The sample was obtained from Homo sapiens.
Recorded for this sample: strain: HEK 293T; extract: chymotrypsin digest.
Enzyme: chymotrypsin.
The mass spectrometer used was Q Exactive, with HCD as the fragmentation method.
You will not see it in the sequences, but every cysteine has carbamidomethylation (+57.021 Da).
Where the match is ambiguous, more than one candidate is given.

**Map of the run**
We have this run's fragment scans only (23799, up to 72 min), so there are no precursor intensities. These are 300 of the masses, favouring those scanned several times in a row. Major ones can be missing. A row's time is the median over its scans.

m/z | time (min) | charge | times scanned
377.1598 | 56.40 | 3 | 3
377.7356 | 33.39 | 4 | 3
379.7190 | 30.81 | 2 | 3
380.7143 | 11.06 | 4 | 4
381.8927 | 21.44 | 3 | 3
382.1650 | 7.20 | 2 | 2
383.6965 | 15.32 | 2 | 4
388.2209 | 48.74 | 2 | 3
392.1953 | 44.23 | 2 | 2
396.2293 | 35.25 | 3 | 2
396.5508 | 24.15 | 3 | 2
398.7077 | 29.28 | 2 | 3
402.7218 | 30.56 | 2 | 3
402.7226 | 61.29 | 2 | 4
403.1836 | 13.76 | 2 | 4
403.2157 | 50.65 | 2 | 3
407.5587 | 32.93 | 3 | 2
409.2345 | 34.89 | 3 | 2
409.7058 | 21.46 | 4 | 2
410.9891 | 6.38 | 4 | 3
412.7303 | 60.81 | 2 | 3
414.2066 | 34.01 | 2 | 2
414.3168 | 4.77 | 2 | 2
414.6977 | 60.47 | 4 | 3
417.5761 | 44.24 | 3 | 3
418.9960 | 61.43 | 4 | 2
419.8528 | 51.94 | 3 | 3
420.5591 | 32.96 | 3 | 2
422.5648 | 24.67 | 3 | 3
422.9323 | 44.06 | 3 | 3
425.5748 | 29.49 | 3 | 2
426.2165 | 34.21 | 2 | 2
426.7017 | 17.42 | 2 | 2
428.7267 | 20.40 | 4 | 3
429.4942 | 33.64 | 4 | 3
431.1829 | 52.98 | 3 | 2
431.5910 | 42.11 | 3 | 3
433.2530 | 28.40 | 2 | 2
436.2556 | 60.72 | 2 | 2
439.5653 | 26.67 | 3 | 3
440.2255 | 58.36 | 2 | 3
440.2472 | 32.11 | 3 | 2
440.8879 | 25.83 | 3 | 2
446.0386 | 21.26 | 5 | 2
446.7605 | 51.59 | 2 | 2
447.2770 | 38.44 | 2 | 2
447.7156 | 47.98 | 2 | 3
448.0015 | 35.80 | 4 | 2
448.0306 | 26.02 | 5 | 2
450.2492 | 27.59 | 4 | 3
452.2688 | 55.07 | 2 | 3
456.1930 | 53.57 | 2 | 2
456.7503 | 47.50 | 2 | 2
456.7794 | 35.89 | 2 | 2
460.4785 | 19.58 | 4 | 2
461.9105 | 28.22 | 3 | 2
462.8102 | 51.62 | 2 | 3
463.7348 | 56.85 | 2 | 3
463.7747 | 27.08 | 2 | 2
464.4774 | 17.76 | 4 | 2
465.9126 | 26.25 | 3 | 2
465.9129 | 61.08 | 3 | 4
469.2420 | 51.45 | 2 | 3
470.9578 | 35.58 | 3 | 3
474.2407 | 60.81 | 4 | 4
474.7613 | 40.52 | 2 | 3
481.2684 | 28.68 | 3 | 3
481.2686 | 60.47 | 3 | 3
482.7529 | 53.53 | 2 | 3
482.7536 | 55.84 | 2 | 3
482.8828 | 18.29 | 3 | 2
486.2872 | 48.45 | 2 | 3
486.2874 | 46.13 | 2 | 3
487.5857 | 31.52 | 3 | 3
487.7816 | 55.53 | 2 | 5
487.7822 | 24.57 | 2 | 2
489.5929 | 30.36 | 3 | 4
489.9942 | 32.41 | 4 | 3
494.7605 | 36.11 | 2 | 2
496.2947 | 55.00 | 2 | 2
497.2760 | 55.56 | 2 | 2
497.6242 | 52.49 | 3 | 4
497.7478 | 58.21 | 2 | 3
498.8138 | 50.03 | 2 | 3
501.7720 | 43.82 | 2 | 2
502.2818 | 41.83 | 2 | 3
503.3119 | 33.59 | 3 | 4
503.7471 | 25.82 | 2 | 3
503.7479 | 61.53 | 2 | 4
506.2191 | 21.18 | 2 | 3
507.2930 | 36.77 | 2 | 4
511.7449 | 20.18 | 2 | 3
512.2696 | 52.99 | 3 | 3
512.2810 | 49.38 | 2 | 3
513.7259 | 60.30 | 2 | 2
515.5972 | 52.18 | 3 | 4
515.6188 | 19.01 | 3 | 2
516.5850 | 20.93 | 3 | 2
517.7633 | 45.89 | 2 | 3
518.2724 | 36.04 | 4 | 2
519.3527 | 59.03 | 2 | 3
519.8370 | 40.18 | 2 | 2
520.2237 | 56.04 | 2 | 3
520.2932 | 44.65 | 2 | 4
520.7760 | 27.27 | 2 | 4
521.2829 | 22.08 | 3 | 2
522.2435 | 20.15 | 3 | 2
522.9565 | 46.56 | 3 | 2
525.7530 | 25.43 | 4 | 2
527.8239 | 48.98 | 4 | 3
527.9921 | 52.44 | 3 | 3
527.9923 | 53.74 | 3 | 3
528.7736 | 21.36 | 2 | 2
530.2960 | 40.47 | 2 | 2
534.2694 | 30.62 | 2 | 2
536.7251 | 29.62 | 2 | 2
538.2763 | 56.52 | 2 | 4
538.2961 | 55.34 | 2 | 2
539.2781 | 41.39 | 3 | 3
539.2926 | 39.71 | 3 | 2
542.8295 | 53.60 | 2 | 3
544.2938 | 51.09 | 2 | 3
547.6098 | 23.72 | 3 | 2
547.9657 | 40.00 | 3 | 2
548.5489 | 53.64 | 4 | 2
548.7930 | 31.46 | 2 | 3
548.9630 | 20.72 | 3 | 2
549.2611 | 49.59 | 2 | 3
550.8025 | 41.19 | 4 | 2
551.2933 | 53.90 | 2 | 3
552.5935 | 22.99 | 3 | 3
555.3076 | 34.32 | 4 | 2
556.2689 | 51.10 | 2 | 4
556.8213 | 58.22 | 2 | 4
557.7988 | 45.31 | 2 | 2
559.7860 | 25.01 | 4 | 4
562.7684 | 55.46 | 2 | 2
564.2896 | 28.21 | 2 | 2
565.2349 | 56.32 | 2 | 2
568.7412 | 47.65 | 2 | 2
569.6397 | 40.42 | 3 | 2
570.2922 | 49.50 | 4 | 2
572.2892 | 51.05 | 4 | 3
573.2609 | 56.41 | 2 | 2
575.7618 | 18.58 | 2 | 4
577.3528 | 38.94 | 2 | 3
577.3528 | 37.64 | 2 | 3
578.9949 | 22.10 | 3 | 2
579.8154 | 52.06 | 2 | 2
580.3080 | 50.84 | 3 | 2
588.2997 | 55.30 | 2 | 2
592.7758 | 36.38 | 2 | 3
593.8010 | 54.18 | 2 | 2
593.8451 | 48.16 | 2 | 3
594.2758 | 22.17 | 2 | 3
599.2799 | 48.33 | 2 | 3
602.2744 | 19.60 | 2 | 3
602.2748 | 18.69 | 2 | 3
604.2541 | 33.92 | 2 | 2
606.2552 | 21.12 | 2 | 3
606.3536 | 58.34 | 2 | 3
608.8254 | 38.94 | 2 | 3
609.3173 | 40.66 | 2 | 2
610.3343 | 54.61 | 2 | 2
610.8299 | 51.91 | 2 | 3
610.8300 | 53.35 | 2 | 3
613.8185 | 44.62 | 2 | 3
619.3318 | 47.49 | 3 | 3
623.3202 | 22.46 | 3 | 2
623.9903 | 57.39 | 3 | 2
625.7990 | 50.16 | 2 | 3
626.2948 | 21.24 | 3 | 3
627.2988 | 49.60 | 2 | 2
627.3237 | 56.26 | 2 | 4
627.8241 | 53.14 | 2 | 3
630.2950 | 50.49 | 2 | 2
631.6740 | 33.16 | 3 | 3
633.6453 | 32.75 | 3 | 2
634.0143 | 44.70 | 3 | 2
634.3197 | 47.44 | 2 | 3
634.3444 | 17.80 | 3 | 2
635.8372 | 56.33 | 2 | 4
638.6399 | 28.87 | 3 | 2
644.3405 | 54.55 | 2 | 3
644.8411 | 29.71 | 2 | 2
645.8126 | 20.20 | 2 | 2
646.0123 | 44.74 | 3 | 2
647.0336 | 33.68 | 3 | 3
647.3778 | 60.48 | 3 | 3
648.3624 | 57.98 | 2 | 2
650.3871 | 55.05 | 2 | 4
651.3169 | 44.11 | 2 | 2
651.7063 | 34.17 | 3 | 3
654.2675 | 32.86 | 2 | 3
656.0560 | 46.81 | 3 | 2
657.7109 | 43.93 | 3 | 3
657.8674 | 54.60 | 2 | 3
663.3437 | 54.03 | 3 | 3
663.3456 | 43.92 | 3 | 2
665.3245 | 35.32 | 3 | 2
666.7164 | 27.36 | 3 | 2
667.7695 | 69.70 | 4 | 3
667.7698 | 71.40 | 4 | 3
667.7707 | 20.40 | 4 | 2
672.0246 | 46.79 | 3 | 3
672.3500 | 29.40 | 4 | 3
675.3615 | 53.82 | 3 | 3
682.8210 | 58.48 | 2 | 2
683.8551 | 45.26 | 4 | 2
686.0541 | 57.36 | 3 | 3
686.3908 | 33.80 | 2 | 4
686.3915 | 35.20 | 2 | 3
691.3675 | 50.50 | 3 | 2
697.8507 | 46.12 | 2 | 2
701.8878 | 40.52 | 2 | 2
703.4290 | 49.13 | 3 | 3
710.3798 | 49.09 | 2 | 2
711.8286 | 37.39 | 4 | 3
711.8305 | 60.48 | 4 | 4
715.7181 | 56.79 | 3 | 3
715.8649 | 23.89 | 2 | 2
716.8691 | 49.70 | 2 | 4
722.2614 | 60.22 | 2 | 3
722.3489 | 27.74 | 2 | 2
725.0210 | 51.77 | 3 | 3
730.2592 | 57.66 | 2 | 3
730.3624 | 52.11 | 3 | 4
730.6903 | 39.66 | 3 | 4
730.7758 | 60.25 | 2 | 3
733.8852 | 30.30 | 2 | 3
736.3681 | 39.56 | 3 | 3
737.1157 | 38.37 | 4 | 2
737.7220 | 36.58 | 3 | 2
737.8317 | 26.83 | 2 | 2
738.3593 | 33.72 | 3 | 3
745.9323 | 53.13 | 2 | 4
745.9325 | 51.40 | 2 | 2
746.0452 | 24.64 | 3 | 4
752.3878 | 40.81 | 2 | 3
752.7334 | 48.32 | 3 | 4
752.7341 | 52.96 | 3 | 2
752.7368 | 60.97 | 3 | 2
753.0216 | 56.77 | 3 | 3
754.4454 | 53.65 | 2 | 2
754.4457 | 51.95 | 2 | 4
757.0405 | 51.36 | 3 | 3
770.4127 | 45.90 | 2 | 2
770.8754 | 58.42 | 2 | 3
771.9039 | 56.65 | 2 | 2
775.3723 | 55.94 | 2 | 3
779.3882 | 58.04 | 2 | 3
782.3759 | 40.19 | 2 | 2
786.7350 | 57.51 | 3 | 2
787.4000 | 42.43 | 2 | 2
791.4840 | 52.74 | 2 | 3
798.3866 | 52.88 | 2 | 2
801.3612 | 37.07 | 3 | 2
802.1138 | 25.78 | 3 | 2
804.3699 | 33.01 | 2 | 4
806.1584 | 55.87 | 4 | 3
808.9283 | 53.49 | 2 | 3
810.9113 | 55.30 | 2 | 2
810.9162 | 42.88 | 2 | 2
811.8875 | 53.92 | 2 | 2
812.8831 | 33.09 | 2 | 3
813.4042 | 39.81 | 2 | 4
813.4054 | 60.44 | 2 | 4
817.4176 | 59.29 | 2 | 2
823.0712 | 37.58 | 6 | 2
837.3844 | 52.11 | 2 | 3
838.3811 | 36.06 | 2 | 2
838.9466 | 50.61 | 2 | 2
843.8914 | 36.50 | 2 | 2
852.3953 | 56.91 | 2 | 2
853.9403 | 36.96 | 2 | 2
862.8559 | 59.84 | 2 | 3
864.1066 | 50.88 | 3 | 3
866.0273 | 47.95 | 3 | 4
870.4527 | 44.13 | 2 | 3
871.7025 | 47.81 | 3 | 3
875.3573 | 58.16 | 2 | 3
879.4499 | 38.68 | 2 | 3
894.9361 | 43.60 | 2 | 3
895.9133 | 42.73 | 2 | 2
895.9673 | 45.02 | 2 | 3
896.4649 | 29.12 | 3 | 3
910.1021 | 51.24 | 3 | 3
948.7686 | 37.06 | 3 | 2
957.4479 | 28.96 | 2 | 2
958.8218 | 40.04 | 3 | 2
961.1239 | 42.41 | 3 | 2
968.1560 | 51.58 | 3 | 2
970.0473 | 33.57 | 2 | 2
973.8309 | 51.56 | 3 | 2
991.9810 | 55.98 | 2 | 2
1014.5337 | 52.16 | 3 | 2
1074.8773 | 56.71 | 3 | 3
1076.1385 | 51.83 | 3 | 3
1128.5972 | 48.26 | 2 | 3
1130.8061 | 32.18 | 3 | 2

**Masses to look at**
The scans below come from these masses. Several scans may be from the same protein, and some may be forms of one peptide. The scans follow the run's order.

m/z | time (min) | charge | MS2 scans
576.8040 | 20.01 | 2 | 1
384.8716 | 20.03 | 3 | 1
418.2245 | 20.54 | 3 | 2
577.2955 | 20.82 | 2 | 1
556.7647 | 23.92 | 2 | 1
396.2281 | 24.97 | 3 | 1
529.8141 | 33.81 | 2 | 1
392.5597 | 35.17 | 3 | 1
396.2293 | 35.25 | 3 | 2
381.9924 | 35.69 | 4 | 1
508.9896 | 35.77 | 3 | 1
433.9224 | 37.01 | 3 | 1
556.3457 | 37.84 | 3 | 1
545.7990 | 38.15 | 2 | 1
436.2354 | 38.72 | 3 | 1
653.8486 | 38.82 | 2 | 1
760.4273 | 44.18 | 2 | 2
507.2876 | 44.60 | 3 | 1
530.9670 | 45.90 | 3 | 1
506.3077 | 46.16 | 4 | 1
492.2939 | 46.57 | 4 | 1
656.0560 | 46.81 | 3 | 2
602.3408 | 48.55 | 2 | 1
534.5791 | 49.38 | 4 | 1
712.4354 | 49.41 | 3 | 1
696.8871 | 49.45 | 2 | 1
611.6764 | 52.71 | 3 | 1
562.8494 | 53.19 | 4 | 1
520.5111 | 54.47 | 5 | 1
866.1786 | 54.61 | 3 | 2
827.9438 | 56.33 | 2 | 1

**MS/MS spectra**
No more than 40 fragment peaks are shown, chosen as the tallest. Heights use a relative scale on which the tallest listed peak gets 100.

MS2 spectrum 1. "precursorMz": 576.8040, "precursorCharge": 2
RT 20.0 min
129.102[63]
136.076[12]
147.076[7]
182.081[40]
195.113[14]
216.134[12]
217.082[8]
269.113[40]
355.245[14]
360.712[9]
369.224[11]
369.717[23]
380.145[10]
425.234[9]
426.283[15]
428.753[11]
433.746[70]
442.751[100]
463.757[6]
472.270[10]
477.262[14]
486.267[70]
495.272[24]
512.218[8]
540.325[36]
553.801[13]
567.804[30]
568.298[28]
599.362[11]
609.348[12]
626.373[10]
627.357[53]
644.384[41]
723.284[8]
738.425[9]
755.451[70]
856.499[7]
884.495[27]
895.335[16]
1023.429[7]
Ion assignments:
182.081 → y1
269.113 → y2
355.245 → b3
426.283 → b4
540.325 → b5
627.357 → b6
755.451 → b7
884.495 → b8
442.751 → b8^2
486.267 → b9^2
380.145 → y3-H2O
609.348 → b6-H2O
738.425 → b7-NH3
369.224 → b7-H2O^2
369.717 → b7-NH3^2
433.746 → b8-H2O^2
477.262 → b9-H2O^2
599.362 → a6
856.499 → a8
567.804 → parent-H2O^2
216.134 → internal-SK
217.082 → internal-ES
136.076 → immonium Y
Call: RVVANSKESY
How sure: secure

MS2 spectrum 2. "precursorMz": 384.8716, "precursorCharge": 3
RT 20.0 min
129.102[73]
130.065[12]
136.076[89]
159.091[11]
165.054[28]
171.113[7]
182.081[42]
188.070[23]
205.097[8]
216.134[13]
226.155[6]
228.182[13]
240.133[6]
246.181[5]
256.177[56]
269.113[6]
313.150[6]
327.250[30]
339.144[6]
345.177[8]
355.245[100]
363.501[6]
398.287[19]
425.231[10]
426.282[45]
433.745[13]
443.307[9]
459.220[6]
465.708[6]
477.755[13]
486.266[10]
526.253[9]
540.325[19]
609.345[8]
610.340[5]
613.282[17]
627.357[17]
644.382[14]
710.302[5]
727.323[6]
The same neutral mass as scan 1, in a different charge state and at about the same time. Shared peaks include scan 1's b3, b4, b5, b6, b9^2, y1 and y2.
Ion assignments:
182.081 → y1
269.113 → y2
526.253 → y4
613.282 → y5
727.323 → y6
256.177 → b2
355.245 → b3
426.282 → b4
540.325 → b5
627.357 → b6
486.266 → b9^2
710.302 → y6-NH3
609.345 → b6-H2O
433.745 → b8-H2O^2
477.755 → b9-NH3^2
228.182 → a2
327.250 → a3
398.287 → a4
171.113 → internal-VA
216.134 → internal-SK
345.177 → internal-SKE
459.220 → internal-NSKE
136.076 → immonium Y
Call: RVVANSKESY
How sure: secure

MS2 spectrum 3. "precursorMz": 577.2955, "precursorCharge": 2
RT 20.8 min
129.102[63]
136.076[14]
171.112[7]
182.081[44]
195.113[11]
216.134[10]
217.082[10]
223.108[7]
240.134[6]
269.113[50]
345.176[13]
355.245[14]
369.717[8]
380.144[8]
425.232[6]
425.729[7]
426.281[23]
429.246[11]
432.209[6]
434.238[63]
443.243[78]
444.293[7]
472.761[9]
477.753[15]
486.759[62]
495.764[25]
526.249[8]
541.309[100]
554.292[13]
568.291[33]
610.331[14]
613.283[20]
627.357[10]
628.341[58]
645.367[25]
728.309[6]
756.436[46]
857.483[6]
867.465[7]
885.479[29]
Compared with scan 1, this peptide measures about 0.98 Da heavier. Recurring here: scan 1's b3, b4, y1 and y2. Moved by the same mass, divided by the ion's charge: scan 1's b5 to 541.309, b6 to 628.341, b7 to 756.436, b8 to 885.479, b8^2 to 443.243.
Ion assignments:
182.081 → y1
269.113 → y2
526.249 → y4
613.283 → y5
728.309 → y6
355.245 → b3
426.281 → b4
541.309 → b5
628.341 → b6
756.436 → b7
885.479 → b8
443.243 → b8^2
486.759 → b9^2
380.144 → y3-H2O
610.331 → b6-H2O
369.717 → b7-H2O^2
867.465 → b8-H2O
434.238 → b8-H2O^2
477.753 → b9-H2O^2
857.483 → a8
568.291 → parent-H2O^2
171.112 → internal-VA
216.134 → internal-SK
217.082 → internal-ES
345.176 → internal-SKE
432.209 → internal-SKES
136.076 → immonium Y
Call: RVVAN[Deamidated]SKESY
How sure: secure

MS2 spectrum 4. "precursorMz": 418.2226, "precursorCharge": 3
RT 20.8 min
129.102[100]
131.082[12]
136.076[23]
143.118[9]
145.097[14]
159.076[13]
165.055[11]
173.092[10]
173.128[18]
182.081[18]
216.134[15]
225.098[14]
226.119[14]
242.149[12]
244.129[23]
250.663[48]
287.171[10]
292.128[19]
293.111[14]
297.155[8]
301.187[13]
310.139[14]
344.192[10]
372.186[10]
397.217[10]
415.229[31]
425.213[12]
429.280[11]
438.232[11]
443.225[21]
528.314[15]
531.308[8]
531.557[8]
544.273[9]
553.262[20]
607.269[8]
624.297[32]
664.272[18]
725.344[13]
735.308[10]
Ion assignments:
182.081 → y1
310.139 → y2
438.232 → y3
553.262 → y4
624.297 → y5
725.344 → y6
159.076 → b2
287.171 → b3
415.229 → b4
528.314 → b5
292.128 → y2-H2O
293.111 → y2-NH3
607.269 → y5-NH3
397.217 → b4-H2O
131.082 → a2
344.192 → internal-SKQ
372.186 → internal-DKQ
443.225 → internal-ADKQ
136.076 → immonium Y
Call: ASKQITADKQY
How sure: probable

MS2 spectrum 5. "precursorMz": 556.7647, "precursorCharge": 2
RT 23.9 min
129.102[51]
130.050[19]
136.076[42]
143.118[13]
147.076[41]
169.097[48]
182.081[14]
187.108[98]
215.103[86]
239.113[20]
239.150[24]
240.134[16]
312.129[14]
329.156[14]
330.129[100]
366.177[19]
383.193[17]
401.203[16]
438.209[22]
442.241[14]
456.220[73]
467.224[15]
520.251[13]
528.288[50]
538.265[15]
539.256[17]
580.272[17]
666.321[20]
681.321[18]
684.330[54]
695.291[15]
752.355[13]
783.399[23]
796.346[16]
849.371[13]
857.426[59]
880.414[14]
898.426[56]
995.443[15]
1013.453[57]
Ion assignments: none made
Call: unassigned

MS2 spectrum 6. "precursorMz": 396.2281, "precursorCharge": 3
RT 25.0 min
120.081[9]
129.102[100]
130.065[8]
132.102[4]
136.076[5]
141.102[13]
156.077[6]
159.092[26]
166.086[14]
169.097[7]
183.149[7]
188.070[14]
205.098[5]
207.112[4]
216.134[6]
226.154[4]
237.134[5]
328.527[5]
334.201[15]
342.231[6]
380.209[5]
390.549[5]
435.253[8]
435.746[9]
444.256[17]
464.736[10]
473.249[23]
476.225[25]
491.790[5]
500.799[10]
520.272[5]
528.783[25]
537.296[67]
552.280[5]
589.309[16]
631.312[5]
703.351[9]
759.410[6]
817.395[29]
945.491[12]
Ion assignments:
205.098 → y1
476.225 → y3
589.309 → y4
703.351 → y5
817.395 → y6
945.491 → y7
473.249 → y7^2
537.296 → y8^2
491.790 → b8^2
464.736 → y7-NH3^2
528.783 → y8-NH3^2
390.549 → parent-NH3^3
159.092 → immonium W
Call: LKKNNLRDW
How sure: secure

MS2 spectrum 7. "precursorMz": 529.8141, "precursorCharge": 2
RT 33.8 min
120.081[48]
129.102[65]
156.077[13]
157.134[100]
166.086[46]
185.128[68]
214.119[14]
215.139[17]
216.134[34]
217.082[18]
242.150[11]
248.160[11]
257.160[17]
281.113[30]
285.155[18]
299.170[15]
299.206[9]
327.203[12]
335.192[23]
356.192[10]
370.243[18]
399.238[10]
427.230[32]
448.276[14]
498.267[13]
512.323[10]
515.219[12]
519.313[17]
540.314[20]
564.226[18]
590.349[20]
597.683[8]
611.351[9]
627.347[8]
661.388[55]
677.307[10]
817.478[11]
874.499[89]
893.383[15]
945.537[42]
Ion assignments:
248.160 → y2
335.192 → y3
448.276 → y4
519.313 → y5
590.349 → y6
661.388 → y7
817.478 → y9
874.499 → y10
945.537 → y11
185.128 → b2
242.150 → b3
299.170 → b4
540.314 → b7
611.351 → b8
157.134 → a2
214.119 → internal-GGV
216.134 → internal-SK
285.155 → internal-AGGV
327.203 → internal-AAAI
Call: LAGGVAAAISKT
How sure: secure

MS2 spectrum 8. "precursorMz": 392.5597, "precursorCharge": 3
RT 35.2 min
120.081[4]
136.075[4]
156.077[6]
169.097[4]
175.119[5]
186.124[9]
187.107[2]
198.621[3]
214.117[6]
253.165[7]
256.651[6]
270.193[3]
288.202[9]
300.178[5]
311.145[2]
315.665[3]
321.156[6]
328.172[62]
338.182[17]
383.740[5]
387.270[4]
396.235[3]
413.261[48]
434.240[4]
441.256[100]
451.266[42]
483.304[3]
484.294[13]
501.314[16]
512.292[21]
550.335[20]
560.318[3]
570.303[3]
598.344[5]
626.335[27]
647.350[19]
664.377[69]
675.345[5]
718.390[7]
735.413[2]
Ion assignments:
338.182 → y2
451.266 → y3
550.335 → y4
664.377 → y5
735.413 → y6
328.172 → b3
441.256 → b4
512.292 → b5
256.651 → b5^2
626.335 → b6
321.156 → y2-NH3
434.240 → y3-NH3
647.350 → y5-NH3
718.390 → y6-NH3
311.145 → b3-NH3
156.077 → b3-NH3^2
300.178 → a3
413.261 → a4
484.294 → a5
598.344 → a6
186.124 → internal-NV-CO
214.117 → internal-NV
270.193 → internal-IR
483.304 → internal-NVIR
136.075 → immonium Y
Call: RGNLANVIRY
How sure: secure

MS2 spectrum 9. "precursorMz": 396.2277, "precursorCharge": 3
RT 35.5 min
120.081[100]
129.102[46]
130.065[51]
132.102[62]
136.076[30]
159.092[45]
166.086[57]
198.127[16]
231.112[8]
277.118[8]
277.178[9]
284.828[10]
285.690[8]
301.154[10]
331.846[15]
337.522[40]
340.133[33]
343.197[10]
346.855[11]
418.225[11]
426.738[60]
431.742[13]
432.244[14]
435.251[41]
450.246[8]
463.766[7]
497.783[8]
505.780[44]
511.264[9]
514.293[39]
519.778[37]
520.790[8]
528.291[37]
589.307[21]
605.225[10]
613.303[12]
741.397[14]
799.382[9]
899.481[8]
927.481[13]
Ion assignments:
132.102 → y1
589.307 → y4
129.102 → b2^2
435.251 → b7^2
528.291 → b8^2
520.790 → y8-H2O^2
426.738 → b7-NH3^2
519.778 → b8-NH3^2
159.092 → immonium W
Call: KKNNLRDWL
How sure: secure

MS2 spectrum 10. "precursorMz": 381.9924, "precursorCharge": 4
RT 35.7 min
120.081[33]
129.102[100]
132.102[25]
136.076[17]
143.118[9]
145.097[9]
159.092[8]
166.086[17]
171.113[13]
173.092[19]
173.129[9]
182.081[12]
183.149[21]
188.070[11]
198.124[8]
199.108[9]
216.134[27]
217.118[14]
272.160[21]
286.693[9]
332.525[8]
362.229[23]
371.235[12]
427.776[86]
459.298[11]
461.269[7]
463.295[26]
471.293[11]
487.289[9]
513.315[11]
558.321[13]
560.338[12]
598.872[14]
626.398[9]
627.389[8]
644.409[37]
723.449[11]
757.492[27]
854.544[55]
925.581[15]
Ion assignments:
132.102 → y1
644.409 → y5
757.492 → y6
854.544 → y7
427.776 → y7^2
925.581 → y8
463.295 → y8^2
598.872 → y11^2
471.293 → y13^3
626.398 → y5-H2O
173.129 → a2
143.118 → internal-AV-CO
145.097 → internal-TA-CO
171.113 → internal-AV
173.092 → internal-TA
198.124 → internal-SK-H2O
216.134 → internal-SK
272.160 → internal-TAV
513.315 → internal-ERVK
723.449 → internal-PIERVK
Call: ISKTAVAPIERVKL
How sure: secure

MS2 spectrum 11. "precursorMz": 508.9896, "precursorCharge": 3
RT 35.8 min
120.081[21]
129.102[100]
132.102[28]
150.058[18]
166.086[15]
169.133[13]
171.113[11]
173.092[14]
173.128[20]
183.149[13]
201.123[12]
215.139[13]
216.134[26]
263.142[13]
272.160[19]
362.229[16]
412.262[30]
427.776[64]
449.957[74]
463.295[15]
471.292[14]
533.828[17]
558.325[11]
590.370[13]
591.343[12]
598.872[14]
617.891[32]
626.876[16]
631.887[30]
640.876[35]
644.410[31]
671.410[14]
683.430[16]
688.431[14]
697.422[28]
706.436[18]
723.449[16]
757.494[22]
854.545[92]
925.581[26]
The same neutral mass as scan 10, at another charge and at about the same time. The peaks in common include that scan's y5, y6, y7, y7^2, y8, y8^2, y11^2 and y13^3.
Ion assignments:
132.102 → y1
644.410 → y5
757.494 → y6
854.545 → y7
427.776 → y7^2
925.581 → y8
463.295 → y8^2
598.872 → y11^2
706.436 → y13^2
471.292 → y13^3
201.123 → b2
671.410 → b7
688.431 → b13-H2O^2
173.128 → a2
171.113 → internal-AV
173.092 → internal-TA
216.134 → internal-SK
272.160 → internal-TAV
723.449 → internal-PIERVK
Call: ISKTAVAPIERVKL
How sure: secure

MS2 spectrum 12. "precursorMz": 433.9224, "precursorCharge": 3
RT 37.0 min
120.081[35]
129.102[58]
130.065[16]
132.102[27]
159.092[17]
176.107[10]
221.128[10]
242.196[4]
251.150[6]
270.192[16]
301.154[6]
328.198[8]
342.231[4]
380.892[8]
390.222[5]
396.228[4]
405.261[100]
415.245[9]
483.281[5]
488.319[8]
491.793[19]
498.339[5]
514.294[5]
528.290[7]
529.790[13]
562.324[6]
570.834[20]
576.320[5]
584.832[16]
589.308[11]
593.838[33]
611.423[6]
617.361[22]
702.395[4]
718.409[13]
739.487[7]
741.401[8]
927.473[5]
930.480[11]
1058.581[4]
Against scan 6, the neutral mass is about 113.08 Da heavier. Shared peaks include scan 6's b8^2. Shifted by that mass, divided by the ion's charge: scan 6's y3 to 589.308 (y4 here), y4 to 702.395 (y5 here), y6 to 930.480 (y7 here), y7 to 1058.581 (y8 here), y7^2 to 529.790 (y8^2 here).
Ion assignments:
132.102 → y1
589.308 → y4
702.395 → y5
930.480 → y7
1058.581 → y8
529.790 → y8^2
593.838 → y9^2
396.228 → y9^3
491.793 → b8^2
584.832 → b9^2
483.281 → b8-NH3^2
576.320 → b9-NH3^2
159.092 → immonium W
Call: LKKNNLRDWL
How sure: secure

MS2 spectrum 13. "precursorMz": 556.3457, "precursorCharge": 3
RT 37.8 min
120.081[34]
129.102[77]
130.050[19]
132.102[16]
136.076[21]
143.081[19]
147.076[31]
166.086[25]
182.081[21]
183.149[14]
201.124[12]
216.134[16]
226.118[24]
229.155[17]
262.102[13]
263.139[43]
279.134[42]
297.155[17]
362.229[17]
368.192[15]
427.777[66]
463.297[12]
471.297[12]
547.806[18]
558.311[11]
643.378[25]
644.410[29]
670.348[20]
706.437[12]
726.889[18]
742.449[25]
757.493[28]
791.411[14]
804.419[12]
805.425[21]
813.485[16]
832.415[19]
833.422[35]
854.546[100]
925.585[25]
Relative to scan 11, this peptide measures about 142.07 Da heavier. The peaks in common include that scan's y1, y5, y6, y7, y7^2, y8, y8^2 and y13^2. Shifted by that mass: that scan's b7 to 813.485 (b9 here).
Ion assignments:
132.102 → y1
644.410 → y5
757.493 → y6
854.546 → y7
427.777 → y7^2
925.585 → y8
463.297 → y8^2
706.437 → y13^2
143.081 → b2
471.297 → b5
643.378 → b7
742.449 → b8
813.485 → b9
Call: AAISKTAVAPIERVKL
How sure: secure

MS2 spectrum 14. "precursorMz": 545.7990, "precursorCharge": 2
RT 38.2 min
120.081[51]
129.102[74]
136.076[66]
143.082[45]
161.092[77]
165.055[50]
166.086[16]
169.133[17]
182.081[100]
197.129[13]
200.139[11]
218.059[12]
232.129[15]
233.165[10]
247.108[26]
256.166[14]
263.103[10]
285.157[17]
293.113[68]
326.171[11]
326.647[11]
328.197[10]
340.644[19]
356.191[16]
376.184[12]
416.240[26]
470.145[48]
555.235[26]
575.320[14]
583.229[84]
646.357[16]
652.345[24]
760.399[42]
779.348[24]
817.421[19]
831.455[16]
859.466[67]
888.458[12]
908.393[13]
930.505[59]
Ion assignments:
161.092 → y2
232.129 → y3
200.139 → b2
575.320 → b5
646.357 → b6
760.399 → b8
859.466 → b9
930.505 → b10
143.082 → y2-H2O
285.157 → internal-AGGV
376.184 → internal-DFL
120.081 → immonium F
Call: AKDFLAGGVAAA
How sure: secure

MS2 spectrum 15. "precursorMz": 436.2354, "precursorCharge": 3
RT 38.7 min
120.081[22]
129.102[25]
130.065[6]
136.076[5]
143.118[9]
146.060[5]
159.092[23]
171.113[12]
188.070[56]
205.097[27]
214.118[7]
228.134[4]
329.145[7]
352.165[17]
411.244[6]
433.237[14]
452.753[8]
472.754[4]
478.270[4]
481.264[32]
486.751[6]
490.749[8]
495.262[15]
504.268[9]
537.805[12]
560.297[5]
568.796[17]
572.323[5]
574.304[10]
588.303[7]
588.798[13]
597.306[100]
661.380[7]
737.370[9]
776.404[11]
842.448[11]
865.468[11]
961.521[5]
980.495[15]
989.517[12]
Ion assignments:
205.097 → y1
352.165 → y2
737.370 → y5
865.468 → y6
433.237 → y6^2
980.495 → y7
490.749 → y7^2
568.796 → y9^2
597.306 → y10^2
171.113 → b2
228.134 → b3
478.270 → b9^2
588.303 → y10-H2O^2
588.798 → y10-NH3^2
143.118 → a2
214.118 → internal-GGV
329.145 → internal-GGVD
120.081 → immonium F
159.092 → immonium W
Call: LGGVDKRTQFW
How sure: secure

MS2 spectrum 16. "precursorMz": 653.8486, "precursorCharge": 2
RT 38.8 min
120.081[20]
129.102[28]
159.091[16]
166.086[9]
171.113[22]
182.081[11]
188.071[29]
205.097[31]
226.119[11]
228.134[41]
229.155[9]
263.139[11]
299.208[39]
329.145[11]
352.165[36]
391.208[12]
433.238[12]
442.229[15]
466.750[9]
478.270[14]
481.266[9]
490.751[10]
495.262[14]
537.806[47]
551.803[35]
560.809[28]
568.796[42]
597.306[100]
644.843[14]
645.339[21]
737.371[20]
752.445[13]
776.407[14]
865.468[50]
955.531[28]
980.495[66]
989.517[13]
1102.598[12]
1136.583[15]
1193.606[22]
Same neutral mass as scan 15, at another charge and at about the same time. The peaks in common include that scan's y2, y5, y6, y6^2, y7, y7^2, y9^2 and y10^2.
Ion assignments:
205.097 → y1
352.165 → y2
737.371 → y5
865.468 → y6
433.238 → y6^2
980.495 → y7
490.751 → y7^2
1136.583 → y9
568.796 → y9^2
1193.606 → y10
597.306 → y10^2
171.113 → b2
228.134 → b3
442.229 → b5
955.531 → b9
478.270 → b9^2
1102.598 → b10
551.803 → b10^2
644.843 → parent-H2O^2
645.339 → parent-NH3^2
329.145 → internal-GGVD
120.081 → immonium F
159.091 → immonium W
Call: LGGVDKRTQFW
How sure: secure

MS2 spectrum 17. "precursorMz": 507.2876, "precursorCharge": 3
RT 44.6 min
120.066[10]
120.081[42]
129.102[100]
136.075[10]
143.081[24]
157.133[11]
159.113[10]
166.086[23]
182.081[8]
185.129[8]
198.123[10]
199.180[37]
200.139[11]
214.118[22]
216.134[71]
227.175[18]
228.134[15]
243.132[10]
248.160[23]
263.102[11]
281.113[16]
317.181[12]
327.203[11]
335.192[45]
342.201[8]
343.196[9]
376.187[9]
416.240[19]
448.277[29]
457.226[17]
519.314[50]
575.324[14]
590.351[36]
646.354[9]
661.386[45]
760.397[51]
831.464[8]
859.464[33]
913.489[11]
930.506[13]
Relative to scan 14, this peptide measures about 429.26 Da heavier. The peaks in common include that scan's b2, b5, b6, b8, b9 and b10. Shifted by that mass: that scan's y2 to 590.351 (y6 here), y3 to 661.386 (y7 here).
Ion assignments:
120.066 → y1
248.160 → y2
335.192 → y3
448.277 → y4
519.314 → y5
590.351 → y6
661.386 → y7
200.139 → b2
575.324 → b5
646.354 → b6
760.397 → b8
859.464 → b9
930.506 → b10
317.181 → y3-H2O
143.081 → internal-AA
157.133 → internal-LA-CO
185.129 → internal-LA
198.123 → internal-SK-H2O
214.118 → internal-GGV
216.134 → internal-SK
228.134 → internal-GVA
263.102 → internal-DF
327.203 → internal-AAAI
343.196 → internal-AAIS
376.187 → internal-DFL
120.081 → immonium F
Call: AKDFLAGGVAAAISKT
How sure: secure

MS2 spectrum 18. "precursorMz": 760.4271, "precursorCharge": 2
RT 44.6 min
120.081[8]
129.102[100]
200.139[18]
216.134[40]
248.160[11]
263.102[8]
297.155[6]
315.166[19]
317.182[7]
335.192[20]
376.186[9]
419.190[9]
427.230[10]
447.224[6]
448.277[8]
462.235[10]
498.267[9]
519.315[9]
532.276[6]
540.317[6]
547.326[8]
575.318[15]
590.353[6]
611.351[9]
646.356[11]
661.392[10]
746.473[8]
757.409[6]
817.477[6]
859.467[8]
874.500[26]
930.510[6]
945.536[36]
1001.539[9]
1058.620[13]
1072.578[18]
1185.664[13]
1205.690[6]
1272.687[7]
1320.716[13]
Same neutral mass as scan 17, in a different charge state and at about the same time. Recurring here: that scan's b9, b10, y2, y3, y4, y5, y6 and y7.
Ion assignments:
248.160 → y2
335.192 → y3
448.277 → y4
519.315 → y5
590.353 → y6
661.392 → y7
817.477 → y9
874.500 → y10
945.536 → y11
1058.620 → y12
1205.690 → y13
1320.716 → y14
200.139 → b2
315.166 → b3
462.235 → b4
575.318 → b5
646.356 → b6
859.467 → b9
930.510 → b10
1001.539 → b11
1072.578 → b12
1185.664 → b13
1272.687 → b14
317.182 → y3-H2O
297.155 → b3-H2O
547.326 → a5
216.134 → internal-SK
263.102 → internal-DF
376.186 → internal-DFL
447.224 → internal-DFLA
120.081 → immonium F
Call: AKDFLAGGVAAAISKT
How sure: secure

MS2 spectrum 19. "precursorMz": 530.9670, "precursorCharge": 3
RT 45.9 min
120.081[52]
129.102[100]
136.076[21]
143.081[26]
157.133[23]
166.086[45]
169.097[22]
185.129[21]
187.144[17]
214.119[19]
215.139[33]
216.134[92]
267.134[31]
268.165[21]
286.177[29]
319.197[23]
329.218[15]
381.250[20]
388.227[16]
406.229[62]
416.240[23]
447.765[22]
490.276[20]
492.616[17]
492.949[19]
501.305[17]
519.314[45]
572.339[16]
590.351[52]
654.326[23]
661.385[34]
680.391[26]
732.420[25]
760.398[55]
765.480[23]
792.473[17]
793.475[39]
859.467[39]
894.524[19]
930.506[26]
Compared with scan 17, the neutral mass is about 71.04 Da heavier. The peaks in common include scan 17's b8, b9 and b10. Shifted by that mass: that scan's y2 to 319.197 (y3 here), y3 to 406.229 (y4 here), y4 to 519.314 (y5 here), y5 to 590.351 (y6 here), y6 to 661.385 (y7 here).
Ion assignments:
319.197 → y3
406.229 → y4
519.314 → y5
590.351 → y6
661.385 → y7
732.420 → y8
760.398 → b8
859.467 → b9
930.506 → b10
501.305 → y5-H2O
572.339 → y6-H2O
214.119 → internal-GGV
329.218 → internal-ISK
120.081 → immonium F
Call: AKDFLAGGVAAAISKTA
How sure: probable

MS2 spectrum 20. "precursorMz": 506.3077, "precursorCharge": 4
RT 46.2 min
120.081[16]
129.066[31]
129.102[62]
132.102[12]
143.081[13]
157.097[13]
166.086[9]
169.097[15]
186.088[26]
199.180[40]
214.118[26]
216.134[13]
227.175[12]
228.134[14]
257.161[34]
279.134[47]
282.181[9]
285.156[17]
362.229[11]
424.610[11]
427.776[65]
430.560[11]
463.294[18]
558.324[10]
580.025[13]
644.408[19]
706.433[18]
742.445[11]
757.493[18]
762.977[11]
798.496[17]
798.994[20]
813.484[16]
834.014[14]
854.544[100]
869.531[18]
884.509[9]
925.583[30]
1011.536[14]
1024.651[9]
Compared with scan 13, the neutral mass is about 355.19 Da heavier. Recurring here: that scan's y1, y5, y6, y7, y7^2, y8, y8^2 and y13^2.
Ion assignments:
132.102 → y1
644.408 → y5
757.493 → y6
854.544 → y7
427.776 → y7^2
925.583 → y8
463.294 → y8^2
1024.651 → y9
706.433 → y13^2
762.977 → y14^2
798.496 → y15^2
834.014 → y16^2
869.531 → y17^2
580.025 → y17^3
129.066 → b2
186.088 → b3
285.156 → b4
257.161 → a4
129.102 → internal-GV-CO
143.081 → internal-AA
157.097 → internal-GV
169.097 → internal-AP
214.118 → internal-GGV
216.134 → internal-SK
228.134 → internal-GVA
282.181 → internal-API
798.994 → y15^2+i
Call: AGGVAAAISKTAVAPIERVKL
How sure: secure

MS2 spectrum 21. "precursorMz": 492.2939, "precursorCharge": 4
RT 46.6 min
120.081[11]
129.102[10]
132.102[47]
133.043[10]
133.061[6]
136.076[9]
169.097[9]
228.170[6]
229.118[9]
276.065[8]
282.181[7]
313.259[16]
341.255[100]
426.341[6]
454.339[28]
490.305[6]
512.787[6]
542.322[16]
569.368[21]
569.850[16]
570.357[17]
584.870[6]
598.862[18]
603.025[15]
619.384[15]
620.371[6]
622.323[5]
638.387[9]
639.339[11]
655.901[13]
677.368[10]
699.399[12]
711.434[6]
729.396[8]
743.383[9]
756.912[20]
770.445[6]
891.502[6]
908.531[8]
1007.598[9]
Ion assignments:
132.102 → y1
770.445 → y7
569.850 → y10^2
619.384 → y11^2
699.399 → y12^2
756.912 → y13^2
228.170 → b2
341.255 → b3
454.339 → b4
569.368 → b5
729.396 → b6
542.322 → b9^2
598.862 → b10^2
711.434 → b12^2
638.387 → b11-H2O^2
313.259 → a3
426.341 → a4
229.118 → internal-ID
276.065 → internal-DC
133.043 → immonium C(cam)
570.357 → y10^2+i
Call: K[Trimethyl]GIIDCVVRIPKEQGVL
How sure: favoured

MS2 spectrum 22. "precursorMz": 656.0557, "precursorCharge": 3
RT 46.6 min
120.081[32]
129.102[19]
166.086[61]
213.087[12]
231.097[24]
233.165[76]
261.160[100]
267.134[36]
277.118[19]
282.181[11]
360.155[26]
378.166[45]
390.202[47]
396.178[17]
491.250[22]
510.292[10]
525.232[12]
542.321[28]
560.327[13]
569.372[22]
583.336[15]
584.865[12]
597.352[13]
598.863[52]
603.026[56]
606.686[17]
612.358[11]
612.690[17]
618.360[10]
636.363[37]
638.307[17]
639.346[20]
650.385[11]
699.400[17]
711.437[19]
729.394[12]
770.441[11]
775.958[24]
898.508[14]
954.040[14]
Ion assignments:
770.441 → y7
699.400 → y12^2
898.508 → y16^2
569.372 → b5
729.394 → b6
542.321 → b9^2
598.863 → b10^2
711.437 → b12^2
775.958 → b13^2
650.385 → parent-NH3^3
639.346 → internal-PKEQGV
Call: K[Trimethyl]GIIDCVVRIPKEQGVL
How sure: outside chance

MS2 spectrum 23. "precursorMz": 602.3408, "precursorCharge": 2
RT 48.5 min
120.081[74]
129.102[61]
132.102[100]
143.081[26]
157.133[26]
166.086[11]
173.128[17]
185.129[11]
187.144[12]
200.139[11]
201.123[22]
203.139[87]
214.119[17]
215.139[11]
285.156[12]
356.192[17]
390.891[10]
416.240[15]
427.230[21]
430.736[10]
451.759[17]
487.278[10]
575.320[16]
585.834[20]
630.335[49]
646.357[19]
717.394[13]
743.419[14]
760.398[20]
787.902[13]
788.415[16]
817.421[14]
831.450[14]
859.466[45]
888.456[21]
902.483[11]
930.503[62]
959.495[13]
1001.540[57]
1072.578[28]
Compared with scan 14, the neutral mass is about 113.08 Da heavier. The peaks in common include that scan's b2, b5, b6, b8, b9 and b10.
Ion assignments:
132.102 → y1
203.139 → y2
200.139 → b2
575.320 → b5
646.357 → b6
760.398 → b8
859.466 → b9
930.503 → b10
1001.540 → b11
1072.578 → b12
185.129 → y2-H2O
143.081 → internal-AA
214.119 → internal-GGV
285.156 → internal-AGGV
120.081 → immonium F
Call: AKDFLAGGVAAAI
How sure: secure

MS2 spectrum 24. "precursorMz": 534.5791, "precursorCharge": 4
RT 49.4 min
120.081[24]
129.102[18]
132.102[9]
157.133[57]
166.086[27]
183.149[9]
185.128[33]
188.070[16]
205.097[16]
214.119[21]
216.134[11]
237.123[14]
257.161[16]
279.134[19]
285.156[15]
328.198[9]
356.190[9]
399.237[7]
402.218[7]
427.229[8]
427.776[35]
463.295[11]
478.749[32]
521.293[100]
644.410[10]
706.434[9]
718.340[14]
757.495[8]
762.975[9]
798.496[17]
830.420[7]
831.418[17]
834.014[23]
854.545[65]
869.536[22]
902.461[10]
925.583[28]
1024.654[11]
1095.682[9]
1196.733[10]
Against scan 20, the neutral mass is about 113.09 Da heavier. Recurring here: scan 20's y8, y8^2, y9, y13^2, y14^2, y15^2, y16^2 and y17^2.
Ion assignments:
132.102 → y1
644.410 → y5
757.495 → y6
854.545 → y7
427.776 → y7^2
925.583 → y8
463.295 → y8^2
1024.654 → y9
1095.682 → y10
1196.733 → y11
706.434 → y13^2
762.975 → y14^2
798.496 → y15^2
834.014 → y16^2
869.536 → y17^2
185.128 → b2
157.133 → a2
214.119 → internal-GGV
216.134 → internal-SK
285.156 → internal-AGGV
399.237 → internal-IER
Call: LAGGVAAAISKTAVAPIERVKL
How sure: secure

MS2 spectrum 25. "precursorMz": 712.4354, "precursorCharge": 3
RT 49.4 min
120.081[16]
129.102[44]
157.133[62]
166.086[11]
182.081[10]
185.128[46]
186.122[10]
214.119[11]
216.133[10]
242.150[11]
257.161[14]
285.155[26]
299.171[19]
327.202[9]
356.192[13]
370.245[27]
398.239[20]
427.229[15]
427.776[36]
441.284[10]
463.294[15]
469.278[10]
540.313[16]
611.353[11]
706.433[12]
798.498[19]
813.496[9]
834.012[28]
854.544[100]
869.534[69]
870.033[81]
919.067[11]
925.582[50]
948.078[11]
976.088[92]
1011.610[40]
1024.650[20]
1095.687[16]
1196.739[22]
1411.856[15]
The same neutral mass as scan 24, at another charge and at about the same time. Recurring here: that scan's y8^2, y9, y10, y11, y13^2, y15^2, y16^2 and y17^2.
Ion assignments:
854.544 → y7
427.776 → y7^2
925.582 → y8
463.294 → y8^2
1024.650 → y9
1095.687 → y10
1196.739 → y11
1411.856 → y13
706.433 → y13^2
798.498 → y15^2
834.012 → y16^2
869.534 → y17^2
919.067 → y18^2
976.088 → y20^2
1011.610 → y21^2
185.128 → b2
242.150 → b3
299.171 → b4
398.239 → b5
469.278 → b6
540.313 → b7
611.353 → b8
370.245 → y6-H2O^2
157.133 → a2
441.284 → a6
214.119 → internal-GGV
216.133 → internal-SK
285.155 → internal-AGGV
327.202 → internal-AAAI
870.033 → y17^2+i
Call: LAGGVAAAISKTAVAPIERVKL
How sure: secure

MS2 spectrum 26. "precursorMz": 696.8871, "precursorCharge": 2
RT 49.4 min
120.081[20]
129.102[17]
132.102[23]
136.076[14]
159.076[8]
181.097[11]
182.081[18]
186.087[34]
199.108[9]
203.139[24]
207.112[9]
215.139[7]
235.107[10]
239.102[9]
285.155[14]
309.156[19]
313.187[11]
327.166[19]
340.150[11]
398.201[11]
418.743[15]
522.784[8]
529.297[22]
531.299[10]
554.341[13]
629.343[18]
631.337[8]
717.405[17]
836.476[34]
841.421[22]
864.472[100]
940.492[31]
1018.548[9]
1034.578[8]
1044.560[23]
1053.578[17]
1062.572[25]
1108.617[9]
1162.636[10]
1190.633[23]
Ion assignments:
132.102 → y1
203.139 → y2
529.297 → y5
1108.617 → y9
186.087 → b2
285.155 → b3
554.341 → b5
717.405 → b6
864.472 → b7
1062.572 → b9
1190.633 → b10
631.337 → b11^2
313.187 → y3-H2O
1044.560 → b9-H2O
522.784 → b9-H2O^2
836.476 → a7
1034.578 → a9
1162.636 → a10
181.097 → internal-PT-H2O
199.108 → internal-PT
309.156 → internal-PTQ-H2O
327.166 → internal-PTQ
398.201 → internal-PTQA
120.081 → immonium F
136.076 → immonium Y
Call: ANVIRYFPTQAL
How sure: secure

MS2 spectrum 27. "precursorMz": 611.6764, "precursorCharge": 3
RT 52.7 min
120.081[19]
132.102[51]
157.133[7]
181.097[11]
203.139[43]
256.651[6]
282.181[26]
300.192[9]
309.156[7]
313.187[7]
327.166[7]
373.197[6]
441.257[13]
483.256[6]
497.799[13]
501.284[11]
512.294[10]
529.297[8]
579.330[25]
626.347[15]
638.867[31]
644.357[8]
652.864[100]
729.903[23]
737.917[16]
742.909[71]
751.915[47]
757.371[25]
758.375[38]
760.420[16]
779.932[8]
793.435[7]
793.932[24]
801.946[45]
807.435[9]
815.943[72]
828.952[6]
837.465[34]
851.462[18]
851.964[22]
Against scan 26, this peptide measures about 440.25 Da heavier. Shared peaks include that scan's y1, y2 and y5. Shifted by that mass, divided by the ion's charge: scan 26's b11^2 to 851.462 (b15^2 here).
Ion assignments:
132.102 → y1
203.139 → y2
529.297 → y5
441.257 → b4
512.294 → b5
256.651 → b5^2
497.799 → b9^2
579.330 → b10^2
652.864 → b11^2
751.915 → b13^2
815.943 → b14^2
851.462 → b15^2
313.187 → y3-H2O
644.357 → b11-NH3^2
742.909 → b13-H2O^2
807.435 → b14-NH3^2
309.156 → internal-PTQ-H2O
327.166 → internal-PTQ
120.081 → immonium F
851.964 → b15^2+i
Call: RGNLANVIRYFPTQAL
How sure: secure

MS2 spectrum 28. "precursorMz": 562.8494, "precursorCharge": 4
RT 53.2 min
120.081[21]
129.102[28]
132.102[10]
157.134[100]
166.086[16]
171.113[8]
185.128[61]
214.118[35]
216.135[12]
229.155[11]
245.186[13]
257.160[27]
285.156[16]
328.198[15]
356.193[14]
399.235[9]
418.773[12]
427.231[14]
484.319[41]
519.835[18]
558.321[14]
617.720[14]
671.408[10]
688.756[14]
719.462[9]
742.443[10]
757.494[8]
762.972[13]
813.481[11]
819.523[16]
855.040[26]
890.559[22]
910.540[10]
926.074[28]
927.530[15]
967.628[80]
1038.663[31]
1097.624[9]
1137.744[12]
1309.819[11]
Relative to scan 24, this peptide measures about 113.08 Da heavier. Shared peaks include scan 24's b2 and y1. Shifted by that mass, divided by the ion's charge: that scan's y5 to 757.494 (y6 here), y7 to 967.628 (y8 here), y7^2 to 484.319 (y8^2 here), y8 to 1038.663 (y9 here), y8^2 to 519.835 (y9^2 here).
Ion assignments:
132.102 → y1
245.186 → y2
757.494 → y6
967.628 → y8
484.319 → y8^2
1038.663 → y9
519.835 → y9^2
1137.744 → y10
1309.819 → y12
719.462 → y13^2
762.972 → y14^2
819.523 → y15^2
855.040 → y16^2
890.559 → y17^2
926.074 → y18^2
617.720 → y18^3
688.756 → y21^3
185.128 → b2
157.134 → a2
171.113 → internal-VA
214.118 → internal-GGV
216.135 → internal-SK
285.156 → internal-AGGV
399.235 → internal-IER
Call: LAGGVAAAISKTAVAPIERVKLL
How sure: secure

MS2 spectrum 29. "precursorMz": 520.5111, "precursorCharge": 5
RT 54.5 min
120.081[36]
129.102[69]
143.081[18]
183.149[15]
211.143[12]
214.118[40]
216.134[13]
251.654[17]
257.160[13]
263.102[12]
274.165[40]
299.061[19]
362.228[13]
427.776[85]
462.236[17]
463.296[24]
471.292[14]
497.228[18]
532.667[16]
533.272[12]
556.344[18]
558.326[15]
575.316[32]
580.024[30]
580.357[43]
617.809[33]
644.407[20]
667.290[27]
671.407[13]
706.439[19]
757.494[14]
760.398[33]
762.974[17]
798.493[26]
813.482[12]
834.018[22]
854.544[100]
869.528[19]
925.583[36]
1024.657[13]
Ion assignments:
644.407 → y5
757.494 → y6
854.544 → y7
427.776 → y7^2
925.583 → y8
463.296 → y8^2
1024.657 → y9
706.439 → y13^2
471.292 → y13^3
762.974 → y14^2
798.493 → y15^2
532.667 → y15^3
834.018 → y16^2
556.344 → y16^3
869.528 → y17^2
580.024 → y17^3
462.236 → b4
575.316 → b5
760.398 → b8
143.081 → internal-AA
183.149 → internal-PI-CO
211.143 → internal-PI
214.118 → internal-GGV
216.134 → internal-SK
263.102 → internal-DF
120.081 → immonium F
580.357 → y17^3+i
Call: AKDFLAGGVAAAISKTAVAPIERVKL picked at isotope +2
How sure: secure

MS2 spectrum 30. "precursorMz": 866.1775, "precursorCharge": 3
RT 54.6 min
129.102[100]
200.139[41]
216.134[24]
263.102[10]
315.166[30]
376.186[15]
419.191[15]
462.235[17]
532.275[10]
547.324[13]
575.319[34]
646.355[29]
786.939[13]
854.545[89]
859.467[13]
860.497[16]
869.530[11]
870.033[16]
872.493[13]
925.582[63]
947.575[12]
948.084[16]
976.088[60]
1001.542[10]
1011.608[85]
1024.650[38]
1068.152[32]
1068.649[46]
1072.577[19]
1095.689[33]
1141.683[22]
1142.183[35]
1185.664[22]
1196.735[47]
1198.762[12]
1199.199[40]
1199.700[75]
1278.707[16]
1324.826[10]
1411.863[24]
Relative to scan 24, the neutral mass is about 461.22 Da heavier. The peaks in common include scan 24's y7, y8, y9, y10, y11 and y17^2. Shifted by that mass: scan 24's b2 to 646.355 (b6 here).
Ion assignments:
854.545 → y7
925.582 → y8
1024.650 → y9
1095.689 → y10
1196.735 → y11
1324.826 → y12
1411.863 → y13
869.530 → y17^2
947.575 → y19^2
976.088 → y20^2
1011.608 → y21^2
1068.152 → y22^2
1141.683 → y23^2
1199.199 → y24^2
200.139 → b2
315.166 → b3
462.235 → b4
575.319 → b5
646.355 → b6
859.467 → b9
1001.542 → b11
1072.577 → b12
1185.664 → b13
786.939 → b17^2
547.324 → a5
860.497 → parent-NH3^3
216.134 → internal-SK
263.102 → internal-DF
376.186 → internal-DFL
870.033 → y17^2+i
948.084 → y19^2+i
1068.649 → y22^2+i
1142.183 → y23^2+i
1199.700 → y24^2+i
Call: AKDFLAGGVAAAISKTAVAPIERVKL
How sure: secure

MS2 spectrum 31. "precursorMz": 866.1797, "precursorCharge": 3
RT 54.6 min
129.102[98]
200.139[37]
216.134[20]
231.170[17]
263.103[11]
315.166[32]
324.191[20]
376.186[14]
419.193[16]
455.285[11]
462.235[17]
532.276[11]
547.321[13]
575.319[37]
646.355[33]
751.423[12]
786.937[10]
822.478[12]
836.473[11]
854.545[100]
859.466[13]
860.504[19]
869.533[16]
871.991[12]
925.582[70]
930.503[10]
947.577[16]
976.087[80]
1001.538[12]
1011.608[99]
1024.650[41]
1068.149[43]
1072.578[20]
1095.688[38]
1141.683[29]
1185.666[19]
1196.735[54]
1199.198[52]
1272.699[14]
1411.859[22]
Same precursor as scan 30 and at about the same time. Shared peaks include scan 30's y13, y17^2, y19^2, y20^2, y21^2, y22^2, y23^2 and y24^2.
Ion assignments:
854.545 → y7
925.582 → y8
1024.650 → y9
1095.688 → y10
1196.735 → y11
1411.859 → y13
869.533 → y17^2
947.577 → y19^2
976.087 → y20^2
1011.608 → y21^2
1068.149 → y22^2
1141.683 → y23^2
1199.198 → y24^2
200.139 → b2
315.166 → b3
462.235 → b4
575.319 → b5
646.355 → b6
859.466 → b9
930.503 → b10
1001.538 → b11
1072.578 → b12
1185.666 → b13
1272.699 → b14
751.423 → b16^2
786.937 → b17^2
836.473 → b18^2
871.991 → b19^2
547.321 → a5
860.504 → parent-NH3^3
216.134 → internal-SK
263.103 → internal-DF
376.186 → internal-DFL
Call: AKDFLAGGVAAAISKTAVAPIERVKL
How sure: secure

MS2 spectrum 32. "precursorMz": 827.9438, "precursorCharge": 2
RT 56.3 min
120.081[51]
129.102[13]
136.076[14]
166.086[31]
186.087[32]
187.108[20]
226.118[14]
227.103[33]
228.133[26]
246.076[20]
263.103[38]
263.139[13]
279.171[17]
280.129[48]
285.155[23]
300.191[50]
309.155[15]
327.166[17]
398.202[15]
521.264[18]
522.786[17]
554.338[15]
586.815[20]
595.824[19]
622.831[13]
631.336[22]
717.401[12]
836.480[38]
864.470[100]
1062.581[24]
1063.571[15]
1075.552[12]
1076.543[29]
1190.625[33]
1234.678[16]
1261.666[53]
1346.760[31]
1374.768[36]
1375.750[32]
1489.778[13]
Ion assignments:
166.086 → y1
280.129 → y2
186.087 → b2
285.155 → b3
554.338 → b5
717.401 → b6
864.470 → b7
1062.581 → b9
1190.625 → b10
595.824 → b10^2
1261.666 → b11
631.336 → b11^2
1374.768 → b12
263.103 → y2-NH3
522.786 → b9-H2O^2
586.815 → b10-H2O^2
622.831 → b11-NH3^2
836.480 → a7
1346.760 → a12
228.133 → internal-LN
309.155 → internal-PTQ-H2O
327.166 → internal-PTQ
398.202 → internal-PTQA
120.081 → immonium F
136.076 → immonium Y
Call: ANVIRYFPTQALNF picked at isotope +1
How sure: secure

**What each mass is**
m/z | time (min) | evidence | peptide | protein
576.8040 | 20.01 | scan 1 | RVVANSKESY | RPL22
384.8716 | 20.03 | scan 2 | RVVANSKESY | RPL22
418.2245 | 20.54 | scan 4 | ASKQITADKQY | SLC25A5
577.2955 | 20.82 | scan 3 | RVVAN[Deamidated]SKESY | RPL22
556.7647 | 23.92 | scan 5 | unlabelled | -
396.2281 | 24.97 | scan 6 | LKKNNLRDW | RPL22 (or a close relative)
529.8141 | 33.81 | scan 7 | LAGGVAAAISKT | SLC25A5
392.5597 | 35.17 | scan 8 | RGNLANVIRY | SLC25A5 (or a close relative)
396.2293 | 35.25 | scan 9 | KKNNLRDWL | RPL22 (or a close relative)
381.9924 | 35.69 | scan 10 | ISKTAVAPIERVKL | SLC25A5 (or a close relative)
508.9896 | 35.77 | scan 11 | ISKTAVAPIERVKL | SLC25A5 (or a close relative)
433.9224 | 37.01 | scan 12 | LKKNNLRDWL | RPL22 (or a close relative)
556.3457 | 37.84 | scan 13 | AAISKTAVAPIERVKL | SLC25A5 (or a close relative)
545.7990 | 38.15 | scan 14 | AKDFLAGGVAAA | SLC25A5
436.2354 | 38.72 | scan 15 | LGGVDKRTQFW | SLC25A5
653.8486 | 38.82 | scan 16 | LGGVDKRTQFW | SLC25A5
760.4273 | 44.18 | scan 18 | AKDFLAGGVAAAISKT | SLC25A5
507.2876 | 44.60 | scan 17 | AKDFLAGGVAAAISKT | SLC25A5
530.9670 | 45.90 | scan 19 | AKDFLAGGVAAAISKTA | SLC25A5
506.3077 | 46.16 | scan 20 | AGGVAAAISKTAVAPIERVKL | SLC25A5
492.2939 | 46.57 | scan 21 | K[Trimethyl]GIIDCVVRIPKEQGVL (uncertain) | SLC25A5, if the peptide is right
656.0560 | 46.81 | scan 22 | K[Trimethyl]GIIDCVVRIPKEQGVL (only a guess) | SLC25A5, if the peptide is right
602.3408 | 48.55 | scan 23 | AKDFLAGGVAAAI | SLC25A5
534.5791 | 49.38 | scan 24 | LAGGVAAAISKTAVAPIERVKL | SLC25A5
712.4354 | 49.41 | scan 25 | LAGGVAAAISKTAVAPIERVKL | SLC25A5
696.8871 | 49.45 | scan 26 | ANVIRYFPTQAL | SLC25A5 (or a close relative)
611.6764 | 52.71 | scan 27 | RGNLANVIRYFPTQAL | SLC25A5 (or a close relative)
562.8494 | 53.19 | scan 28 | LAGGVAAAISKTAVAPIERVKLL | SLC25A5
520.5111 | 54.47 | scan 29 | AKDFLAGGVAAAISKTAVAPIERVKL picked at isotope +2 | SLC25A5
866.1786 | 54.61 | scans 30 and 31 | AKDFLAGGVAAAISKTAVAPIERVKL | SLC25A5
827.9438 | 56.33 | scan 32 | ANVIRYFPTQALNF picked at isotope +1 | SLC25A5 (or a close relative)

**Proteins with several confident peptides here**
- Scans 1, 2, 3, 6, 9 and 12: 4 peptides of Large ribosomal subunit protein eL22 (RPL22, P35268). These scans cover residues 91-110 of its 128 residues. 3 of the peptides could also come from a close relative.
- Scans 4, 7, 8, 10, 11, 13, 14, 15, 16, 17, 18, 19, 20, 23, 24, 25, 26, 27, 28, 29, 30, 31 and 32: 17 peptides of ADP/ATP translocase 2 (SLC25A5, P05141). These scans cover residues 9-35, 41-51, 72-89 and 100-110 of its 298 residues. 6 of the peptides could also come from a close relative. Scans 21 and 22 may belong here too.